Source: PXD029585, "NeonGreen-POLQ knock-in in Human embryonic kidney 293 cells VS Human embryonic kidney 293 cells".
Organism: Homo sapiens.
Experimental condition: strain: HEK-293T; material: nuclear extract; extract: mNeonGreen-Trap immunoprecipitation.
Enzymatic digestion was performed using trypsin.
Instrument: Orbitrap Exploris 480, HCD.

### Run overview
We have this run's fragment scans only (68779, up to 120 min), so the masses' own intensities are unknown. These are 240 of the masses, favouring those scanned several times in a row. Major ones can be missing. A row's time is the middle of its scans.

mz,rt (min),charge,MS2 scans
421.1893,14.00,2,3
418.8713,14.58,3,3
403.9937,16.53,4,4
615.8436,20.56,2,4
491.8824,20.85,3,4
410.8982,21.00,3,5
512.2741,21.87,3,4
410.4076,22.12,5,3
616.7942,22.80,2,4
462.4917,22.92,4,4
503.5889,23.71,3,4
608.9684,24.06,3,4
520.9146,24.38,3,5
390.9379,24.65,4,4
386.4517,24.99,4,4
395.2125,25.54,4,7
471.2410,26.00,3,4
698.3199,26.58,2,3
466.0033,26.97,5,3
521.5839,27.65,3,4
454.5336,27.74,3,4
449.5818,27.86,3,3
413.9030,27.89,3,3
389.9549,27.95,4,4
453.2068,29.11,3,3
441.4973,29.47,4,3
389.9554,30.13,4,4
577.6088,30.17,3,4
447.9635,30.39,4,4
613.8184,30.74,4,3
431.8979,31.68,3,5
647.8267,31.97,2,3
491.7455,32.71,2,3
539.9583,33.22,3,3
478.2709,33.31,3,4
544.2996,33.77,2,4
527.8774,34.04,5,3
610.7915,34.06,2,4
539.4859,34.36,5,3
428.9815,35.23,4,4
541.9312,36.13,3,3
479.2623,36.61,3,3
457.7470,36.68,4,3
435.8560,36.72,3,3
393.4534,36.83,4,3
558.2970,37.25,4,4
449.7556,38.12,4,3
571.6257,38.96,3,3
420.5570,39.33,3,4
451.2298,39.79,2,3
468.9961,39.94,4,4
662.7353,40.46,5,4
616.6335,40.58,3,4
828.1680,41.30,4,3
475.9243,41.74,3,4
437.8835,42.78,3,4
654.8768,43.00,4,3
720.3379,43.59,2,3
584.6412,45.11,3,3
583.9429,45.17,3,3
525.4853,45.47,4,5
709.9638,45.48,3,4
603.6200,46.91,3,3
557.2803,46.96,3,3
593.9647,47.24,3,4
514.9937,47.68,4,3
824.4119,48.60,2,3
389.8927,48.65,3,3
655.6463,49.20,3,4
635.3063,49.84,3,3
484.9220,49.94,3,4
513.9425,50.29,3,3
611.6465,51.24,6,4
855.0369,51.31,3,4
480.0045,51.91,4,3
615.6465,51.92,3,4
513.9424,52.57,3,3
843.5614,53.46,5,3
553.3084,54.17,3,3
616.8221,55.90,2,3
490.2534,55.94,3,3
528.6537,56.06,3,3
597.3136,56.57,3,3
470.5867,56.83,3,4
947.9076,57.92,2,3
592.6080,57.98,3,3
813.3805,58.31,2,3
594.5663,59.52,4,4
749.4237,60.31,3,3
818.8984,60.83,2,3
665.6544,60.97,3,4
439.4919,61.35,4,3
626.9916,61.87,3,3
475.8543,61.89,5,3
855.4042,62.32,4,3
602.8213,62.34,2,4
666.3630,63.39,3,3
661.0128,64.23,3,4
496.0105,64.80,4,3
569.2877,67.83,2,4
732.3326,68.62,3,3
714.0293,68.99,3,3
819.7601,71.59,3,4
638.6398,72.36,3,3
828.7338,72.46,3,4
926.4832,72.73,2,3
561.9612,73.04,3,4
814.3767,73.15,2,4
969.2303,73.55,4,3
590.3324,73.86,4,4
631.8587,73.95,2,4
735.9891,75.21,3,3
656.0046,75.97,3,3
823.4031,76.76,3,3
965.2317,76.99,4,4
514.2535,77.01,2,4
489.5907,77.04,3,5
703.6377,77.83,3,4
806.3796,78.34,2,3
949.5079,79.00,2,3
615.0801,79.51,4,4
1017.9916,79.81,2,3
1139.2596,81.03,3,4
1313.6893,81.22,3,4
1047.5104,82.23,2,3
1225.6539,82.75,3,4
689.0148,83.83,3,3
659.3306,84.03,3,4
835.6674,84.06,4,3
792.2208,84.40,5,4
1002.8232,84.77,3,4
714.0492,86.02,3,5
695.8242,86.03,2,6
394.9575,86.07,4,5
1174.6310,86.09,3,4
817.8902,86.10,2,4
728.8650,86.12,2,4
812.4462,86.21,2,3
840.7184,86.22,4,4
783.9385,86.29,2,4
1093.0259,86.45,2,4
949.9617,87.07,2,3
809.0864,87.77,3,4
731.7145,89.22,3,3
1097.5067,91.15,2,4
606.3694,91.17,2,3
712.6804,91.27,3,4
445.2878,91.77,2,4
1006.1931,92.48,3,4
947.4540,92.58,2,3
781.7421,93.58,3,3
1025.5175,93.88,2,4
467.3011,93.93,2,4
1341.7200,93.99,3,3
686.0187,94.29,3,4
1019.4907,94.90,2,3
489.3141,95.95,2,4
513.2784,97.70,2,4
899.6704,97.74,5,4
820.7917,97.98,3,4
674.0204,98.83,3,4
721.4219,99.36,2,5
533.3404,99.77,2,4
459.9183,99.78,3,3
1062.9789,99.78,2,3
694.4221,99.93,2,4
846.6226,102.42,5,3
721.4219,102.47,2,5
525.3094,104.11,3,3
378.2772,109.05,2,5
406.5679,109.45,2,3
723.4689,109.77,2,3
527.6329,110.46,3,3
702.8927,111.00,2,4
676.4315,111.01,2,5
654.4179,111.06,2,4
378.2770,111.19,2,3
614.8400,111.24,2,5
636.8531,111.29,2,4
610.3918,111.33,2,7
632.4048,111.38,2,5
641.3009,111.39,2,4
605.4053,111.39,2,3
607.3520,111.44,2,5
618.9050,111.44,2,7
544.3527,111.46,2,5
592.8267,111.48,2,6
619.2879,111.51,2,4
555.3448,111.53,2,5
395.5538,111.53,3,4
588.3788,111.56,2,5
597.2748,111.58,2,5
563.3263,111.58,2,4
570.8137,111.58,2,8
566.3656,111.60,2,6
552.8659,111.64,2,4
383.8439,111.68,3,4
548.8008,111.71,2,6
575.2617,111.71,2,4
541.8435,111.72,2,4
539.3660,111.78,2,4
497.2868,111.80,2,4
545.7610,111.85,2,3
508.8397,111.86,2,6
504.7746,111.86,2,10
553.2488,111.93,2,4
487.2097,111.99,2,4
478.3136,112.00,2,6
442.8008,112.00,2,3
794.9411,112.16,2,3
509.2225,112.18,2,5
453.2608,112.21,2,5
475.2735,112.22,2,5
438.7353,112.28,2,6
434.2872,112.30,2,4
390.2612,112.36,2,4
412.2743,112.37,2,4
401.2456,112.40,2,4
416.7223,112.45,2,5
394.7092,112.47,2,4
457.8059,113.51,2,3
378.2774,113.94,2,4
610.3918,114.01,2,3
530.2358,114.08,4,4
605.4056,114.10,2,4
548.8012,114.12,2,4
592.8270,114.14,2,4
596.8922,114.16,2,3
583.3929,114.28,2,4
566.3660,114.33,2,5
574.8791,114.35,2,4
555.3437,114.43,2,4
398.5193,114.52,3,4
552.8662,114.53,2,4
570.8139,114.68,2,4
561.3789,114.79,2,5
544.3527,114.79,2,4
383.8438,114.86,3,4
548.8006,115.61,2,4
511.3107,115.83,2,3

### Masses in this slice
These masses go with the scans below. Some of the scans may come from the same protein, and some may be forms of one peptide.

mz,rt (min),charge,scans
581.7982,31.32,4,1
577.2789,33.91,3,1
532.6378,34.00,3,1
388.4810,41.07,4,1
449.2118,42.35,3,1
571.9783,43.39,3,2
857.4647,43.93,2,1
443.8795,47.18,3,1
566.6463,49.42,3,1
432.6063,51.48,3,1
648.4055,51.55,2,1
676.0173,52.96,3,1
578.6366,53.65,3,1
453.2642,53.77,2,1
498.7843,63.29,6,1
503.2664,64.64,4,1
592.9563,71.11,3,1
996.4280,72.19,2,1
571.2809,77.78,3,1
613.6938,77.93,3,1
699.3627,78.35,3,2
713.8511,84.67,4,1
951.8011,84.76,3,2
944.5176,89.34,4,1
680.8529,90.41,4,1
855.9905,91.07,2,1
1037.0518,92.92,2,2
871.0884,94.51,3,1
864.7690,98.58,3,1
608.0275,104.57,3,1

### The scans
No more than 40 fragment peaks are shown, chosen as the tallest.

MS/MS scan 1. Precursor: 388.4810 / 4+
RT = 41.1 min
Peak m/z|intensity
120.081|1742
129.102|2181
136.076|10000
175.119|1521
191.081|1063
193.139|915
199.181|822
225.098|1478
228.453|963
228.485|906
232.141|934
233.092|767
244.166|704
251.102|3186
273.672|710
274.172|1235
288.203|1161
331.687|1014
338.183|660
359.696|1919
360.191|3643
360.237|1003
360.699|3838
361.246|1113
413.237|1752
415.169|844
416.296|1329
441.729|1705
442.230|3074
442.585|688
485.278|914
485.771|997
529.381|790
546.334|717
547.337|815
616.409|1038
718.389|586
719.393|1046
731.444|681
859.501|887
Annotated peaks: 175.119 (y1) | 288.203 (y2) | 416.296 (y3) | 529.381 (y4) | 616.409 (y5) | 731.444 (y6) | 859.501 (y7) | 413.237 (y10+++) | 485.278 (y8-H2O++) | 485.771 (y8-NH3++) | 546.334 (b5-H2O) | 273.672 (b5-H2O++) | 199.181 (a2) | 338.183 (internal-LSH)
What it could be:
- ILSHLQQDSLKLR (confident, 99%)

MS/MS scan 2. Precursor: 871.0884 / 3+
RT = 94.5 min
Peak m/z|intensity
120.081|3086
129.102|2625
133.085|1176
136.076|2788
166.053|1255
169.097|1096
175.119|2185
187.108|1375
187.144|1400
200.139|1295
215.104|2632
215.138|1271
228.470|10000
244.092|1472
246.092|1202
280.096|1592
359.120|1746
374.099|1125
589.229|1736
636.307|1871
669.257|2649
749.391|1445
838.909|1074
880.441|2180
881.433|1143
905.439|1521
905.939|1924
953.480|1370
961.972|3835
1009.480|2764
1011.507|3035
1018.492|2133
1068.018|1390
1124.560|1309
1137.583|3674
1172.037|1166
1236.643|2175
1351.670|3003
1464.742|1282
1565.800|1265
Annotated peaks: 175.119 (y1) | 636.307 (y5) | 749.391 (y6) | 880.441 (y7) | 1009.480 (y8) | 1137.583 (y9) | 1236.643 (y10) | 1351.670 (y11) | 1464.742 (y12) | 1565.800 (y13) | 905.439 (y15++) | 961.972 (y16++) | 1011.507 (y17++) | 215.104 (b2) | 589.229 (b5) | 838.909 (y14-H2O++) | 953.480 (y16-NH3++) | 1068.018 (y18-H2O++) | 187.108 (a2) | 187.144 (internal-TL-CO) | 215.138 (internal-TL) | 244.092 (internal-EN) | 246.092 (internal-NM) | 359.120 (internal-DEN) | 120.081 (Imm-F) | 905.939 (y15++ M+1)
What it could be:
- VDENMVIDETLDVKEMIFNAER at M+1 (confident, 99%)

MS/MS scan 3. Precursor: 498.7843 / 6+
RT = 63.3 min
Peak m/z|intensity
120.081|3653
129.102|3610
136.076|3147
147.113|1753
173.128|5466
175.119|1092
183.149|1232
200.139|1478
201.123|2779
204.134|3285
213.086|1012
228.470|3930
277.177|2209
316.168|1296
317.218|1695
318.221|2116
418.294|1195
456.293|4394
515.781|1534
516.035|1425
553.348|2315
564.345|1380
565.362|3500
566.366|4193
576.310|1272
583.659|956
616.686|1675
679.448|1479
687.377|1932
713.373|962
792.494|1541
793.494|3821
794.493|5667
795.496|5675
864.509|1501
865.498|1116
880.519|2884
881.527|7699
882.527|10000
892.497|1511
Annotated peaks: 175.119 (y1) | 456.293 (y4) | 553.348 (y5) | 277.177 (y5++) | 576.310 (b5) | 713.373 (b6) | 583.659 (b16+++) | 616.686 (b17+++) | 687.377 (b19+++) | 136.076 (Imm-Y)
What it could be:
- HDLPLHPAVVKPHLGHVPDYLVPPALR (fairly confident, 90%)

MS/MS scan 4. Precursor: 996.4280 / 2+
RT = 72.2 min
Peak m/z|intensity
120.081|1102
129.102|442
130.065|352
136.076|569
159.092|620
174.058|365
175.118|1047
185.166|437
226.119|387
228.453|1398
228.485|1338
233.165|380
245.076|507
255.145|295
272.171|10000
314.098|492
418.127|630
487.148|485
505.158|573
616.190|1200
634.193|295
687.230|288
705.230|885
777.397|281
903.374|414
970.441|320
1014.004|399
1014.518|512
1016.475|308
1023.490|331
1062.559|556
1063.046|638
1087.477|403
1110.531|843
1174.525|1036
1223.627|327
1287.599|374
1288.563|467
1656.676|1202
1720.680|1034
Annotated peaks: 175.118 (y1) | 272.171 (y2) | 970.441 (y8) | 1174.525 (y10) | 1287.599 (y11) | 174.058 (b1) | 418.127 (b3) | 505.158 (b4) | 634.193 (b5) | 705.230 (b6) | 1720.680 (b15) | 255.145 (y2-NH3) | 777.397 (y7-CH4SO) | 1110.531 (y10-CH4SO) | 487.148 (b4-H2O) | 616.190 (b5-H2O) | 687.230 (b6-H2O) | 1656.676 (b15-CH4SO) | 245.076 (internal-ED) | 120.081 (Imm-F)
What it could be:
- [+42.0106]-MEDSEALGFEHM[+15.9949]GLDPR (confident, 99%)

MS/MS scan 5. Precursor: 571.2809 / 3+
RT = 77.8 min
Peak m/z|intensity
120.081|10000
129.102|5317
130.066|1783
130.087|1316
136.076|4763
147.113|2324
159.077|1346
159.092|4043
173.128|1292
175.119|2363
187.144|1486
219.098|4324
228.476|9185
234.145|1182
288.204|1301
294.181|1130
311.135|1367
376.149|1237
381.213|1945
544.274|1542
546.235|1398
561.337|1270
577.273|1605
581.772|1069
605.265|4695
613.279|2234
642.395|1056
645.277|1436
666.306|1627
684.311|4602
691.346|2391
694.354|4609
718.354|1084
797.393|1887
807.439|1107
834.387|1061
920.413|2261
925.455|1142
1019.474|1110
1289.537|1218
Annotated peaks: 175.119 (y1) | 613.279 (y5) | 684.311 (y6) | 797.393 (y7) | 925.455 (y8) | 546.235 (b5) | 666.306 (y6-H2O) | 311.135 (b3-NH3) | 136.076 (Imm-Y)
What it could be:
- QAQSMIQQLATYCAR (fairly confident, 90%)

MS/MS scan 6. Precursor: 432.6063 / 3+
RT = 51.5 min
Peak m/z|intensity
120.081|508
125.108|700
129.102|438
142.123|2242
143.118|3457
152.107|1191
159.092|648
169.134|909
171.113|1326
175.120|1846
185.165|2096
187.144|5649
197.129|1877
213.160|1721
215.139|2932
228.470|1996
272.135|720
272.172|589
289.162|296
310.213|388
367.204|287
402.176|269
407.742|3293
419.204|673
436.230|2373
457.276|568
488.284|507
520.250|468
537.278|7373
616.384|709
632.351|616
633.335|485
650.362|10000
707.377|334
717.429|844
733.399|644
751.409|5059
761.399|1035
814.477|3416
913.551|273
Annotated peaks: 175.120 (y1) | 488.284 (y4) | 616.384 (y5) | 717.429 (y6) | 814.477 (y7) | 407.742 (y7++) | 913.551 (y8) | 457.276 (y8++) | 171.113 (b2) | 143.118 (a2) | 310.213 (internal-LVP)
What it could be:
- GLVLVPTKELAR (confident, 99%)

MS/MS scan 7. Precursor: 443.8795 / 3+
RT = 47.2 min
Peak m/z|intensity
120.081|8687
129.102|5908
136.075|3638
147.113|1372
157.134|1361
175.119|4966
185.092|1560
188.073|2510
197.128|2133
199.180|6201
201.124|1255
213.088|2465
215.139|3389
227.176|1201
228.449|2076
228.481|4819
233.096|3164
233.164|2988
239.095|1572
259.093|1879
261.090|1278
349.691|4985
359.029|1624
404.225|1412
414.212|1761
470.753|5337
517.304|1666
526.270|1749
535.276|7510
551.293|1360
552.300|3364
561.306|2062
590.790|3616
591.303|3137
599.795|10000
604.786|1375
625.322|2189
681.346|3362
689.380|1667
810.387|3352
Annotated peaks: 175.119 (y1) | 349.691 (y5++) | 414.212 (y6++) | 470.753 (y7++) | 535.276 (y8++) | 599.795 (y9++) | 261.090 (b2) | 681.346 (y5-NH3) | 810.387 (y6-NH3) | 526.270 (y8-H2O++) | 590.790 (y9-H2O++) | 233.096 (a2) | 259.093 (internal-EE) | 120.081 (Imm-F) | 136.075 (Imm-Y)
What it could be:
- MEEIEGFRYR (confident, 99%)

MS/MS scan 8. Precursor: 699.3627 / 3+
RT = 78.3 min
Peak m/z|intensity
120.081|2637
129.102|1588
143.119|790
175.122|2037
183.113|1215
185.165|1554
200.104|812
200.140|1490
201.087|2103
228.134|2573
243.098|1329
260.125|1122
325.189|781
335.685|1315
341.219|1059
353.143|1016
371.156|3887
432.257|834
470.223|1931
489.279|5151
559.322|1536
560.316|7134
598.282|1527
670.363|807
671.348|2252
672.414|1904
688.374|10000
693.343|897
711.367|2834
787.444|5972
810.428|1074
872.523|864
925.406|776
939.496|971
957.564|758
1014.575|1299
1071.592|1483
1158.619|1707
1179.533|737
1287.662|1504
Annotated peaks: 175.122 (y1) | 559.322 (y5) | 672.414 (y6) | 872.523 (y8) | 925.406 (b8) | 670.363 (y13-H2O++) | 939.496 (y17-H2O++) | 183.113 (b2-H2O)
What it could be:
- LSHWQSEGVEASILAELAR (fairly confident, 90%)

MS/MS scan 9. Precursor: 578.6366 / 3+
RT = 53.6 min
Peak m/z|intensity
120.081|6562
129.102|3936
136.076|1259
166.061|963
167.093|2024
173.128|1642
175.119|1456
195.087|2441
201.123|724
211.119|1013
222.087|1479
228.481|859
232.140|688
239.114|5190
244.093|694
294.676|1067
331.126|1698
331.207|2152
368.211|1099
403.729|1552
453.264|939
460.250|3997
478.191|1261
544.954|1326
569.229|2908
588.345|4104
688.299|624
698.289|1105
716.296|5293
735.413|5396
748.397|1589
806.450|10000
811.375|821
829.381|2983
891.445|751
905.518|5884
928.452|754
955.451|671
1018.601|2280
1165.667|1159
Annotated peaks: 175.119 (y1) | 232.140 (y2) | 331.207 (y3) | 460.250 (y4) | 588.345 (y5) | 294.676 (y5++) | 735.413 (y6) | 368.211 (y6++) | 806.450 (y7) | 403.729 (y7++) | 905.518 (y8) | 453.264 (y8++) | 1018.601 (y9) | 1165.667 (y10) | 748.397 (y13++) | 544.954 (y14+++) | 239.114 (b2) | 569.229 (b5) | 716.296 (b6) | 829.381 (b7) | 928.452 (b8) | 698.289 (b6-H2O) | 811.375 (b7-H2O) | 211.119 (a2) | 688.299 (a6) | 244.093 (internal-DQ) | 331.126 (internal-SDQ) | 478.191 (internal-SDQF) | 120.081 (Imm-F)
What it could be:
- THSDQFLVAFKEVGR (confident, 99%)

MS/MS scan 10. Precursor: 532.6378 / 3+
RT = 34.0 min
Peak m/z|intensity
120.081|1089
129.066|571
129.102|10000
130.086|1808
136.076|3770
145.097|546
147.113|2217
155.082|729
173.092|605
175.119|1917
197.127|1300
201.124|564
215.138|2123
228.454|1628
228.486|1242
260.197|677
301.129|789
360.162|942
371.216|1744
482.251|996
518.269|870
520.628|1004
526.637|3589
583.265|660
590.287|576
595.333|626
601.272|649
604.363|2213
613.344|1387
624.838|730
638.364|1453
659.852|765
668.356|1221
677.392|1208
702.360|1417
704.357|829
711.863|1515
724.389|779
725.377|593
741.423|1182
Annotated peaks: 147.113 (y1) | 260.197 (y2) | 604.363 (y5) | 741.423 (y6) | 371.216 (y6++) | 613.344 (y10++) | 677.392 (y11++) | 129.102 (y1-H2O) | 130.086 (y1-NH3) | 724.389 (b6-H2O) | 725.377 (b6-NH3) | 659.852 (b11-H2O++) | 215.138 (a2) | 526.637 (prec-H2O+++)
What it could be:
- EIKEELLHSEKLK (confident, 99%)

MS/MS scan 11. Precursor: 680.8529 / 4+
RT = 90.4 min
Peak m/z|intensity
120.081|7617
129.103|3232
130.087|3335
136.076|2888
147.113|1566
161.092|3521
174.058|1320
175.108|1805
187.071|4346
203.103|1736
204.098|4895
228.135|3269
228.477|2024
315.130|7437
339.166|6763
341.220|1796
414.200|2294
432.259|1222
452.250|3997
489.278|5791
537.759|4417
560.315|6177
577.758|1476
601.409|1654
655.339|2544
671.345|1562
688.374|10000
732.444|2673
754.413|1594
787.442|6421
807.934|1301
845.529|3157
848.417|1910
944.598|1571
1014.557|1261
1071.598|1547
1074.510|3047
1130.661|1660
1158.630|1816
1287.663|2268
Annotated peaks: 147.113 (y1) | 601.409 (y5) | 732.444 (y6) | 845.529 (y7) | 944.598 (y8) | 1130.661 (y10) | 489.278 (y13+++) | 203.103 (b2) | 129.103 (y1-H2O) | 130.087 (y1-NH3) | 175.108 (a2) | 120.081 (Imm-F) | 136.076 (Imm-Y)
What it could be:
- TTEQDLKEYFSTFGEVLMVQVKK (fairly confident, 90%)

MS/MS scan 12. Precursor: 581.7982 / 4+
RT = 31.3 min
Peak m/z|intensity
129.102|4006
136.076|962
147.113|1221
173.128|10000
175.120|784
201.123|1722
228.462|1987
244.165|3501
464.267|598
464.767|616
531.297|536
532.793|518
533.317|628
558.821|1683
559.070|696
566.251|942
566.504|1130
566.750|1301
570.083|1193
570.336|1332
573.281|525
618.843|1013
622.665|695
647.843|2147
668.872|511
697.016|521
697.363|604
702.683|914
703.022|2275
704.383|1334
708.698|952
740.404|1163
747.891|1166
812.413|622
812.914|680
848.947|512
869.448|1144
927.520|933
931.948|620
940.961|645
Annotated peaks: 147.113 (y1) | 244.165 (y2) | 927.520 (y8) | 464.267 (y8++) | 532.793 (y9++) | 647.843 (y11++) | 704.383 (y12++) | 747.891 (y13++) | 812.413 (y14++) | 869.448 (y15++) | 622.665 (y16+++) | 708.698 (y18+++) | 201.123 (b2) | 129.102 (y1-H2O) | 173.128 (a2) | 464.767 (y8++ M+1) | 812.914 (y14++ M+1)
What it could be:
- SLEEKNESLTEHPRSTELPK (confident, 99%)

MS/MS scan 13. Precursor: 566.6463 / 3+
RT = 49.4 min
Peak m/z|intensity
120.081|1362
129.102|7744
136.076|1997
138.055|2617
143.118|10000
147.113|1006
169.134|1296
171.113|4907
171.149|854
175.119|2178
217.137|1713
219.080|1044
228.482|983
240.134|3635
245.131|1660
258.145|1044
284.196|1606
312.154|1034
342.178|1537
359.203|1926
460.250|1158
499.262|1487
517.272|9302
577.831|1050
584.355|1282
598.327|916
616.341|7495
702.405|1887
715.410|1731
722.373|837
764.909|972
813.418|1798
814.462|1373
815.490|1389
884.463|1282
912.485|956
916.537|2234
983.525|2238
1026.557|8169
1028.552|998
Annotated peaks: 175.119 (y1) | 359.203 (y3) | 460.250 (y4) | 517.272 (y5) | 616.341 (y6) | 715.410 (y7) | 1026.557 (y10) | 577.831 (y11++) | 171.113 (b2) | 284.196 (b3) | 983.525 (b9) | 342.178 (y3-NH3) | 499.262 (y5-H2O) | 598.327 (y6-H2O) | 912.485 (y9-NH3) | 143.118 (a2) | 217.137 (internal-LM-CO) | 240.134 (internal-EK-H2O) | 245.131 (internal-LM) | 258.145 (internal-EK) | 312.154 (internal-PDV)
What it could be:
- AVLMEKPDVVVGTPSR (confident, 99%)

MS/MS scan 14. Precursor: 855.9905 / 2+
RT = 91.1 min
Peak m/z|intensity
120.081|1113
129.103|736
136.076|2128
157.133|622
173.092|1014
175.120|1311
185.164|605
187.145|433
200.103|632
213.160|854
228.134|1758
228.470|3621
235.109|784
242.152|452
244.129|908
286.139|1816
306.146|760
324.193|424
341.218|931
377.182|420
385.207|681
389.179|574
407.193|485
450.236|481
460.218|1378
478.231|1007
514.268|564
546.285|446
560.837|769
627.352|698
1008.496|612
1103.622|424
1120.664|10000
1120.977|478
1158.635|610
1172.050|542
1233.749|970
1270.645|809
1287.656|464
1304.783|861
Annotated peaks: 175.120 (y1) | 1120.664 (y9) | 560.837 (y9++) | 1233.749 (y10) | 1304.783 (y11) | 173.092 (b2) | 244.129 (b3) | 407.193 (b4) | 478.231 (b5) | 389.179 (b4-H2O) | 460.218 (b5-H2O) | 450.236 (a5) | 235.109 (internal-AY) | 242.152 (internal-LQ) | 306.146 (internal-AAY) | 377.182 (internal-AAYA) | 136.076 (Imm-Y)
What it could be:
- TAAYAIPMLQLLLHR (fairly confident, 90%)

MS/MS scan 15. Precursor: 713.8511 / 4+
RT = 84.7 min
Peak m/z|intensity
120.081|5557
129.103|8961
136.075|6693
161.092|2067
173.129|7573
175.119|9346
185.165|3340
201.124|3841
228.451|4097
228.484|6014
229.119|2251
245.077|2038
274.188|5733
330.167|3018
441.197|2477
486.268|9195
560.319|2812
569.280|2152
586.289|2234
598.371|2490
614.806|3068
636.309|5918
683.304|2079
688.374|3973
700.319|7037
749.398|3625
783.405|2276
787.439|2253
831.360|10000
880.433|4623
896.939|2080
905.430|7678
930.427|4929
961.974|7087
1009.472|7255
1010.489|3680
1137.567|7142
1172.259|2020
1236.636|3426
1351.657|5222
Annotated peaks: 175.119 (y1) | 636.309 (y5) | 749.398 (y6) | 880.433 (y7) | 1009.472 (y8) | 1137.567 (y9) | 569.280 (y9++) | 1236.636 (y10) | 1351.657 (y11) | 783.405 (y13++) | 905.430 (y15++) | 961.974 (y16++) | 586.289 (b5) | 700.319 (b6) | 831.360 (b7) | 930.427 (b8) | 896.939 (y15-NH3++) | 683.304 (b6-NH3) | 201.124 (internal-ID-CO) | 229.119 (internal-ID) | 245.077 (internal-DE) | 330.167 (internal-TLD) | 120.081 (Imm-F)
What it could be:
- NKVDENMVIDETLDVKEMIFNAER (confident, 99%)

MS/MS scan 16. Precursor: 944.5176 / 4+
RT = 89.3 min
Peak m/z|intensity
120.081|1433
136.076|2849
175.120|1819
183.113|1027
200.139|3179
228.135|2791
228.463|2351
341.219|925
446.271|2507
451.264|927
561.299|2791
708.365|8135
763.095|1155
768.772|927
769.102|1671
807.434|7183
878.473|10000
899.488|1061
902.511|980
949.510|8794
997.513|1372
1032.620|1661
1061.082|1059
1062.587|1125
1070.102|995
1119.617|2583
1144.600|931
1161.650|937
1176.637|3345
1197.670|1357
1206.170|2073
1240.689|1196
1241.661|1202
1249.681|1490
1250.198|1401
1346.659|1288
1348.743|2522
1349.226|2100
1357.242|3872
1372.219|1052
Annotated peaks: 175.120 (y1) | 446.271 (y4) | 561.299 (y5) | 708.365 (y6) | 807.434 (y7) | 878.473 (y8) | 949.510 (y9) | 1062.587 (y10) | 1119.617 (y11) | 1176.637 (y12) | 1372.219 (y28++) | 228.135 (b2) | 341.219 (b3) | 1032.620 (b9) | 1206.170 (b23++) | 1249.681 (b24++) | 1357.242 (b27++) | 902.511 (b8-NH3) | 451.264 (b8-H2O++) | 1161.650 (b22-H2O++) | 1197.670 (b23-NH3++) | 1240.689 (b24-H2O++) | 200.139 (a2) | 120.081 (Imm-F)
What it could be:
- QVLLSQLHLPTVLPDRQAGATTASTGGLAAVFDTVAR (fairly confident, 90%)

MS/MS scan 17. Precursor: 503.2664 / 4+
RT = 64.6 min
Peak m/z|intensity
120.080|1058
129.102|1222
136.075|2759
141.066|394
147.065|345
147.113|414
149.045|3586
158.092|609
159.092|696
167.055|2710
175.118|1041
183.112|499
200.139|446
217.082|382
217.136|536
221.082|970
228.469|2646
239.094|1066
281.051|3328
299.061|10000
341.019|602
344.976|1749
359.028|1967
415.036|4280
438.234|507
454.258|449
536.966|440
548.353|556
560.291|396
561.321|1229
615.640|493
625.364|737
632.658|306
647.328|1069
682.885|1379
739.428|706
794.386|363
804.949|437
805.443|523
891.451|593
Annotated peaks: 175.118 (y1) | 454.258 (y7++) | 561.321 (y9++) | 625.364 (y10++) | 682.885 (y11++) | 739.428 (y12++) | 804.949 (y13++) | 536.966 (y13+++) | 158.092 (a2) | 120.080 (Imm-F)
What it could be:
- NASEMIDKLTLTFNRTR (fairly confident, 90%)

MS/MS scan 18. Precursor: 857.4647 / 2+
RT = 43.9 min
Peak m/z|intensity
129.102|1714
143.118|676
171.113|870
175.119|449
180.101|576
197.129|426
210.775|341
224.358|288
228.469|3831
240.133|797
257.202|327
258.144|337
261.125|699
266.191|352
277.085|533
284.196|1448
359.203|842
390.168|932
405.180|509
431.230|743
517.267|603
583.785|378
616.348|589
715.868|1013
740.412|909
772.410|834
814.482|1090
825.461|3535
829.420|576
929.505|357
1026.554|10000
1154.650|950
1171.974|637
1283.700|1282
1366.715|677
Relative to scan 13, the neutral mass is about 16.00 Da heavier. Shared peaks include that scan's b2, b3, y1, y3, y5, y6 and y10.
Annotated peaks: 175.119 (y1) | 359.203 (y3) | 517.267 (y5) | 616.348 (y6) | 814.482 (y8) | 929.505 (y9) | 1026.554 (y10) | 1154.650 (y11) | 1283.700 (y12) | 715.868 (y13++) | 772.410 (y14++) | 171.113 (b2) | 284.196 (b3) | 431.230 (b4) | 740.412 (y14-CH4SO++) | 143.118 (a2) | 825.461 (prec-CH4SO++) | 240.133 (internal-EK-H2O) | 258.144 (internal-EK) | 261.125 (internal-LM[+15.9949]) | 277.085 (internal-M[+15.9949]E) | 390.168 (internal-LM[+15.9949]E) | 405.180 (internal-M[+15.9949]EK)
What it could be:
- AVLM[+15.9949]EKPDVVVGTPSR (confident, 99%)

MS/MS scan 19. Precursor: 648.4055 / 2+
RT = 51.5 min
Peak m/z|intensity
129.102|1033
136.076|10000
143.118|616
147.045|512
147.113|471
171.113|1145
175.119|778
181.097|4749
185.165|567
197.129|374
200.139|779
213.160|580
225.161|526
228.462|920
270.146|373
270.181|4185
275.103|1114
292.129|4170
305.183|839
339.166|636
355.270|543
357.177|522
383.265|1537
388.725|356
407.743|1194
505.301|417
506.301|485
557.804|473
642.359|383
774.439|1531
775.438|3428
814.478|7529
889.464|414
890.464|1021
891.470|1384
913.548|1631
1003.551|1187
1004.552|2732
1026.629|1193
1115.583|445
Same neutral mass as scan 6, at another charge and at about the same time. Shared peaks include that scan's b2, y1, y7, y7++ and y8.
Annotated peaks: 175.119 (y1) | 814.478 (y7) | 407.743 (y7++) | 913.548 (y8) | 1026.629 (y9) | 171.113 (b2) | 270.181 (b3) | 383.265 (b4) | 505.301 (y9-NH3++) | 143.118 (a2) | 355.270 (a4)
What it could be:
- GLVLVPTKELAR (fairly confident, 90%)

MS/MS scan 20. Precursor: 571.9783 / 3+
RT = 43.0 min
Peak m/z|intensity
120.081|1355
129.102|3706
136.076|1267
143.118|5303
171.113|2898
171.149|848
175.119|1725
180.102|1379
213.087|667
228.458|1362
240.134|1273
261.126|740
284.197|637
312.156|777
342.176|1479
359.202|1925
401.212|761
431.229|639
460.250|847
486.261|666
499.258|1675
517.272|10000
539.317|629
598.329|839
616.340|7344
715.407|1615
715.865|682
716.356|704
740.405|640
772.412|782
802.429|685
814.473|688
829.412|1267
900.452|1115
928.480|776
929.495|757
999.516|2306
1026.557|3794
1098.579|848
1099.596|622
Same neutral mass as scan 18, at another charge. Shared peaks include scan 18's y3, y5, y6, y8, y9, y10, y13++ and y14++.
Annotated peaks: 175.119 (y1) | 359.202 (y3) | 460.250 (y4) | 517.272 (y5) | 616.340 (y6) | 715.407 (y7) | 814.473 (y8) | 929.495 (y9) | 1026.557 (y10) | 715.865 (y13++) | 772.412 (y14++) | 171.113 (b2) | 284.197 (b3) | 431.229 (b4) | 900.452 (b8) | 999.516 (b9) | 1098.579 (b10) | 342.176 (y3-NH3) | 499.258 (y5-H2O) | 598.329 (y6-H2O) | 740.405 (y14-CH4SO++) | 143.118 (a2) | 213.087 (internal-PD) | 261.126 (internal-LM[+15.9949]) | 312.156 (internal-PDV)
What it could be:
- AVLM[+15.9949]EKPDVVVGTPSR (confident, 99%)

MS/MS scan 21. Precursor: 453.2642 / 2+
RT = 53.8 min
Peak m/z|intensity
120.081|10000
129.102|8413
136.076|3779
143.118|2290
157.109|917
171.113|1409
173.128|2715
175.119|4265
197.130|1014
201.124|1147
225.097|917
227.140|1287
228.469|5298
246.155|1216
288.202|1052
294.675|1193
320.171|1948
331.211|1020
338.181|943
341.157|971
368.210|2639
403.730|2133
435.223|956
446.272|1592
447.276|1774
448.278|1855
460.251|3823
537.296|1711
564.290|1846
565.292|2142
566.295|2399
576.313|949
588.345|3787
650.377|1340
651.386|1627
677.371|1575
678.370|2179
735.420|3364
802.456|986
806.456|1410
Compared with scan 9, the neutral mass is about 828.37 Da lighter. Recurring here: scan 9's y3, y4, y5, y5++, y6, y6++, y7 and y7++.
Annotated peaks: 175.119 (y1) | 331.211 (y3) | 460.251 (y4) | 588.345 (y5) | 294.675 (y5++) | 735.420 (y6) | 368.210 (y6++) | 806.456 (y7) | 403.730 (y7++) | 171.113 (b2) | 446.272 (b4) | 157.109 (y1-H2O) | 143.118 (a2) | 120.081 (Imm-F)
What it could be:
- VAFKEVGR (confident, 99%)

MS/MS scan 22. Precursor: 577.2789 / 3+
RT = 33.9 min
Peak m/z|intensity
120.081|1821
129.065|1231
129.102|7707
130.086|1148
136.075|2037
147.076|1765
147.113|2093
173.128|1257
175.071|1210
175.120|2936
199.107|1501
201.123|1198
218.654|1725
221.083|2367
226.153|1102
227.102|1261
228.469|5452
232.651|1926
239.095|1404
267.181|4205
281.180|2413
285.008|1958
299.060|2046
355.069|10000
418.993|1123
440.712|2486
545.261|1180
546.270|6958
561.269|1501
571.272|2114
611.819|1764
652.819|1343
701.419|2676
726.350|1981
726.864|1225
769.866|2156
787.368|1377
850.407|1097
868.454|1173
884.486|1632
Annotated peaks: 175.120 (y1) | 440.712 (y7++) | 175.071 (b2) | 850.407 (b8) | 561.269 (b10++) | 546.270 (y9-NH3++) | 652.819 (y11-NH3++) | 726.350 (y12-NH3++) | 769.866 (y13-NH3++) | 147.076 (a2) | 571.272 (prec-H2O+++) | 120.081 (Imm-F) | 136.075 (Imm-Y)
What it could be:
- SSSFGRIDRDSYSPR (fairly confident, 90%)

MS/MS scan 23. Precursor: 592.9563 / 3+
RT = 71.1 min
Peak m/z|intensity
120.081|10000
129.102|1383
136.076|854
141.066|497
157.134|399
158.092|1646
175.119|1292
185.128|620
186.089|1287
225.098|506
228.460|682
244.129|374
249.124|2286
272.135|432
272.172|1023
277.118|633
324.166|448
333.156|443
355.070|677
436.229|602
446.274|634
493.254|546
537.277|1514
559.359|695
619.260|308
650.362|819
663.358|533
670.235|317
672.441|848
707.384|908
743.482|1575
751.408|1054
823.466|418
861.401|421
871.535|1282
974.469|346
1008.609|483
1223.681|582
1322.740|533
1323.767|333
Annotated peaks: 175.119 (y1) | 436.229 (y3) | 537.277 (y4) | 650.362 (y5) | 751.408 (y6) | 186.089 (b2) | 272.135 (y2-NH3) | 158.092 (a2) | 244.129 (internal-DK) | 249.124 (internal-TF) | 120.081 (Imm-F)
What it could be:
- NASEMIDKLTLTFNR, carrying an aluminium ion in place of three protons (+23.958 Da) at an undetermined site (fairly confident, 90%)

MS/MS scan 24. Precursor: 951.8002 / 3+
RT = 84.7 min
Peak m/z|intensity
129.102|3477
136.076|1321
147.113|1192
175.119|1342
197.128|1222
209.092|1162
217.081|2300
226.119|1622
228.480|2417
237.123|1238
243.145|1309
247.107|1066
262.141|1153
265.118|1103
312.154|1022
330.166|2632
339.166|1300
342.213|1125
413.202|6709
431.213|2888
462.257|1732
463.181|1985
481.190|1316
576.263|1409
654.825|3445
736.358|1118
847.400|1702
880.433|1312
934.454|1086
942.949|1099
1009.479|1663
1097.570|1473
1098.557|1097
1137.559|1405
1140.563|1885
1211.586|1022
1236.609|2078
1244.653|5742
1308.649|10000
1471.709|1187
Annotated peaks: 175.119 (y1) | 880.433 (y7) | 1009.479 (y8) | 1137.559 (y9) | 243.145 (b2) | 342.213 (b3) | 226.119 (b2-NH3)
What it could be:
- NKVDENMVIDETLDVKEMIFNAER at M+1 (fairly confident, 90%)

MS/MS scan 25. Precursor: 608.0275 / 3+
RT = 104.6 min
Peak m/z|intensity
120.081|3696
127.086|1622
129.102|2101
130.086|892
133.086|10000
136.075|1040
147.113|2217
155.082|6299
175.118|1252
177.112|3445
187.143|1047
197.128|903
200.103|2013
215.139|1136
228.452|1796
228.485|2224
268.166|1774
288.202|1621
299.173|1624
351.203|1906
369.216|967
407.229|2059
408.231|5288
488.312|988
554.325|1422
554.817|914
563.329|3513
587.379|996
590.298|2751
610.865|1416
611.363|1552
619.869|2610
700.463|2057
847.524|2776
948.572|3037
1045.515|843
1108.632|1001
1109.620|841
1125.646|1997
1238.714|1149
Annotated peaks: 847.524 (y17++) | 200.103 (b2) | 299.173 (b3) | 1125.646 (b10) | 563.329 (b10++) | 1238.714 (b11) | 619.869 (b11++) | 1108.632 (b10-NH3) | 554.325 (b10-H2O++) | 554.817 (b10-NH3++) | 610.865 (b11-H2O++) | 611.363 (b11-NH3++)
What it could be:
- QAVITKELIEIIS[-18.0106]GAAAL (doubtful, 35%)

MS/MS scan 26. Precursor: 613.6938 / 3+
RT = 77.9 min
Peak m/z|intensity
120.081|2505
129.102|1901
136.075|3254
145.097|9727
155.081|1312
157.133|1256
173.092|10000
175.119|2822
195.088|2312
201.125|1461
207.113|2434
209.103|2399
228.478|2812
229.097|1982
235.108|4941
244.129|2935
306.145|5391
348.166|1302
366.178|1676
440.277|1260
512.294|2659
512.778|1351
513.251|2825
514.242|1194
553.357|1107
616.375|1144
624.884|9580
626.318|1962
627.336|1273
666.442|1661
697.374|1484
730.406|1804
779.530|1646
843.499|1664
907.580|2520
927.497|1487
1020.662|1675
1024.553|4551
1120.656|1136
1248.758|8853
Compared with scan 14, the neutral mass is about 128.09 Da heavier. Shared peaks include scan 14's b2 and b3. Moved by the same mass, divided by the ion's charge: that scan's y9 to 1248.758 (y10 here), y9++ to 624.884 (y10++ here).
Annotated peaks: 440.277 (y3) | 553.357 (y4) | 666.442 (y5) | 779.530 (y6) | 907.580 (y7) | 1020.662 (y8) | 1248.758 (y10) | 624.884 (y10++) | 173.092 (b2) | 244.129 (b3) | 129.102 (y1-H2O) | 616.375 (y10-NH3++) | 155.081 (b2-H2O) | 145.097 (a2) | 207.113 (internal-AY-CO) | 235.108 (internal-AY) | 306.145 (internal-AAY) | 136.075 (Imm-Y)
What it could be:
- TAAYAIPMLQLLLHRK (confident, 99%)

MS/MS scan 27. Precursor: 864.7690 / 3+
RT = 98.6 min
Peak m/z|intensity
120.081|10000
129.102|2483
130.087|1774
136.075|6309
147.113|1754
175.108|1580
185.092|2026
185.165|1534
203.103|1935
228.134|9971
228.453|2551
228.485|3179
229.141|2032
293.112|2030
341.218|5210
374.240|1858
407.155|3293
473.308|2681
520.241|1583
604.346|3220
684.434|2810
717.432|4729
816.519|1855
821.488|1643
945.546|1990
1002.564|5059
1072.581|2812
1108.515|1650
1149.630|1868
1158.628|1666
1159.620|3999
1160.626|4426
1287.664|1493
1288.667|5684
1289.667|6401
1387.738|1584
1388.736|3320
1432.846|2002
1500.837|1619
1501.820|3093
Against scan 11, the neutral mass is about 128.10 Da lighter. Recurring here: scan 11's b2 and y1. Shifted by that mass: scan 11's y5 to 473.308 (y4 here), y6 to 604.346 (y5 here), y7 to 717.432 (y6 here), y10 to 1002.564 (y9 here).
Annotated peaks: 147.113 (y1) | 374.240 (y3) | 473.308 (y4) | 604.346 (y5) | 717.432 (y6) | 945.546 (y8) | 1002.564 (y9) | 1149.630 (y10) | 203.103 (b2) | 1108.515 (b9) | 129.102 (y1-H2O) | 130.087 (y1-NH3) | 185.092 (b2-H2O) | 175.108 (a2) | 120.081 (Imm-F) | 136.075 (Imm-Y)
What it could be:
- TTEQDLKEYFSTFGEVLMVQVK (fairly confident, 90%)
Another precursor seems to contribute: YENLIAGVSGGVLSNLALHPLDLVK (3+), giving 293.112 (b2) | 407.155 (b3) | 520.241 (b4) | 821.488 (y7) | 1432.846 (y13)

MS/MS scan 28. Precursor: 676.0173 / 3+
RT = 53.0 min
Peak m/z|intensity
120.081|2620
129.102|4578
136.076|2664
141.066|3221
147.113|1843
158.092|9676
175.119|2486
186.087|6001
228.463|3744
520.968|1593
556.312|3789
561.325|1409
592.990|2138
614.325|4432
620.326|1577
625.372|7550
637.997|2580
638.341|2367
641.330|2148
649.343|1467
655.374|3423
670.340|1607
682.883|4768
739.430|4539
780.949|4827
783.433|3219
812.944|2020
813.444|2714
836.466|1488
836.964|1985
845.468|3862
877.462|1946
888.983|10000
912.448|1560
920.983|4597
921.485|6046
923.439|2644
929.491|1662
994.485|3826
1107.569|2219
Against scan 17, the neutral mass is about 15.99 Da heavier. Recurring here: scan 17's y1, y9++, y10++, y11++ and y12++. Moved by the same mass, divided by the ion's charge: that scan's y13++ to 812.944.
Annotated peaks: 175.119 (y1) | 561.325 (y9++) | 625.372 (y10++) | 682.883 (y11++) | 739.430 (y12++) | 812.944 (y13++) | 877.462 (y14++) | 920.983 (y15++) | 614.325 (y15+++) | 186.087 (b2) | 780.949 (y13-CH4SO++) | 845.468 (y14-CH4SO++) | 888.983 (y15-CH4SO++) | 158.092 (a2) | 670.340 (prec-NH3+++) | 120.081 (Imm-F) | 813.444 (y13++ M+1) | 921.485 (y15++ M+1)
What it could be:
- NASEM[+15.9949]IDKLTLTFNRTR (confident, 99%)

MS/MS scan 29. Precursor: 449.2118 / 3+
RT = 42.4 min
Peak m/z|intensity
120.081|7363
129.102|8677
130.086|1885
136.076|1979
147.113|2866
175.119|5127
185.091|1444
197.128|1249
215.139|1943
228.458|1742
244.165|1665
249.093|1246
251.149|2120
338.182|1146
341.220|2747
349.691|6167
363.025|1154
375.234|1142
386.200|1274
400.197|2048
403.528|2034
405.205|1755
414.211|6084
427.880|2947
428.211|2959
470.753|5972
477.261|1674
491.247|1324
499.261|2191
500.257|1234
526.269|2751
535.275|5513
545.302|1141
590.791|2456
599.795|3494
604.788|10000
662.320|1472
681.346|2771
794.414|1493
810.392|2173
Relative to scan 7, this peptide measures about 16.00 Da heavier. Shared peaks include that scan's y1, y5++, y6++, y7++, y8++ and y9++.
Annotated peaks: 175.119 (y1) | 338.182 (y2) | 349.691 (y5++) | 414.211 (y6++) | 470.753 (y7++) | 535.275 (y8++) | 599.795 (y9++) | 400.197 (y9+++) | 477.261 (y3-NH3) | 681.346 (y5-NH3) | 810.392 (y6-NH3) | 405.205 (y6-H2O++) | 526.269 (y8-H2O++) | 590.791 (y9-H2O++) | 249.093 (a2) | 427.880 (prec-CH4SO+++) | 120.081 (Imm-F) | 136.076 (Imm-Y) | 428.211 (prec-CH4SO+++ M+1)
What it could be:
- M[+15.9949]EEIEGFRYR (confident, 99%)

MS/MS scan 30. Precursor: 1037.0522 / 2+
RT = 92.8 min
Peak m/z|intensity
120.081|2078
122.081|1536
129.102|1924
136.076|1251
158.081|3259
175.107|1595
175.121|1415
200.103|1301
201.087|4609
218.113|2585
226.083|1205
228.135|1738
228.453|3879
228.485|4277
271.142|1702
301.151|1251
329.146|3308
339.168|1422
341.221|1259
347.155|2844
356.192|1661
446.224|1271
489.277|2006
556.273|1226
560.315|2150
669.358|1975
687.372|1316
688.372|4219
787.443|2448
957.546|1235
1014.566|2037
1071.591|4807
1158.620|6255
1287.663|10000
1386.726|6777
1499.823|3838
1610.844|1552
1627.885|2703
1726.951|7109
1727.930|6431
Annotated peaks: no ion series assigned
What it could be: unassigned

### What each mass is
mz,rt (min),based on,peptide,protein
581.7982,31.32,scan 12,SLEEKNESLTEHPRSTELPK,SCAF11
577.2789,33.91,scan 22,SSSFGRIDRDSYSPR,SCAF11
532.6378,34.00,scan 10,EIKEELLHSEKLK,DDX56
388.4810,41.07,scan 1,ILSHLQQDSLKLR,DDX56
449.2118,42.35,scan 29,M[+15.9949]EEIEGFRYR,DDX56
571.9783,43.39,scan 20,AVLM[+15.9949]EKPDVVVGTPSR,DDX56
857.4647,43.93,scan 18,AVLM[+15.9949]EKPDVVVGTPSR,DDX56
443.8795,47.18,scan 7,MEEIEGFRYR,DDX56
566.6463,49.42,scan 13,AVLMEKPDVVVGTPSR,DDX56
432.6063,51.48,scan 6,GLVLVPTKELAR,DDX56
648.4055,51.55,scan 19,GLVLVPTKELAR,DDX56
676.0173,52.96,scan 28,NASEM[+15.9949]IDKLTLTFNRTR,ATP5F1C
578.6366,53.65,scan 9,THSDQFLVAFKEVGR,ATP5F1C
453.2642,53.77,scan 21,VAFKEVGR,ATP5F1C
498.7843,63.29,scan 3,HDLPLHPAVVKPHLGHVPDYLVPPALR,DDX56
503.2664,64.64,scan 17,NASEMIDKLTLTFNRTR,ATP5F1C
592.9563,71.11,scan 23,"NASEMIDKLTLTFNR plus an aluminium ion in place of three protons (+23.958 Da), site not determined",ATP5F1C
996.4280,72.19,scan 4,[+42.0106]-MEDSEALGFEHM[+15.9949]GLDPR,DDX56
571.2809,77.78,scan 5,QAQSMIQQLATYCAR,DDX56
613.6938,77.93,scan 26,TAAYAIPMLQLLLHRK,DDX56
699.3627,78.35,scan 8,LSHWQSEGVEASILAELAR,PIGQ (or a close relative)
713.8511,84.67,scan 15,NKVDENMVIDETLDVKEMIFNAER,APLP2
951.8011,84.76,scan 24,NKVDENMVIDETLDVKEMIFNAER at M+1,APLP2
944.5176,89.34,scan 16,QVLLSQLHLPTVLPDRQAGATTASTGGLAAVFDTVAR,PIGQ (or a close relative)
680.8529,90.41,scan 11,TTEQDLKEYFSTFGEVLMVQVKK,TARDBP
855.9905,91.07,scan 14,TAAYAIPMLQLLLHR,DDX56
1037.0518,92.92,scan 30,not assigned,-
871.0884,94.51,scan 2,VDENMVIDETLDVKEMIFNAER at M+1,APLP2
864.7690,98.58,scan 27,TTEQDLKEYFSTFGEVLMVQVK,TARDBP
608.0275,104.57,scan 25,QAVITKELIEIIS[-18.0106]GAAAL (only a guess),"ATP5F1C, if the peptide is right"

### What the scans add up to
- Scans 1, 3, 4, 5, 6, 7, 10, 13, 14, 18, 19, 20, 26 and 29: 10 peptides of Probable ATP-dependent RNA helicase DDX56 (DDX56, Q9NY93). These scans cover residues 1-17, 58-73, 85-111, 129-157, 420-429, 449-461 and 476-502 of its 547 residues.
- Scans 2, 15 and 24: 2 peptides of Amyloid beta precursor like protein 2 (APLP2, Q06481). These scans cover residues 647-670 of its 763 residues.
- Scans 8 and 16: 2 peptides of Isoform 2 of Phosphatidylinositol N-acetylglucosaminyltransferase subunit Q (PIGQ, Q9BRB3-2). These scans cover residues 135-171 and 188-206 of its 581 residues. Each could also come from a close relative.
- Scans 9, 17, 21, 23 and 28: 4 peptides of ATP synthase F(1) complex subunit gamma, mitochondrial (ATP5F1C, P36542). These scans cover residues 144-158 and 263-279 of its 298 residues. Scan 25 may belong here too.
- Scans 11 and 27: 2 peptides of TAR DNA-binding protein 43 (TARDBP, Q13148). These scans cover residues 115-137 of its 414 residues.
- Scans 12 and 22: 2 peptides of Protein SCAF11 (SCAF11, Q99590). These scans cover residues 680-699 and 951-965 of its 1463 residues.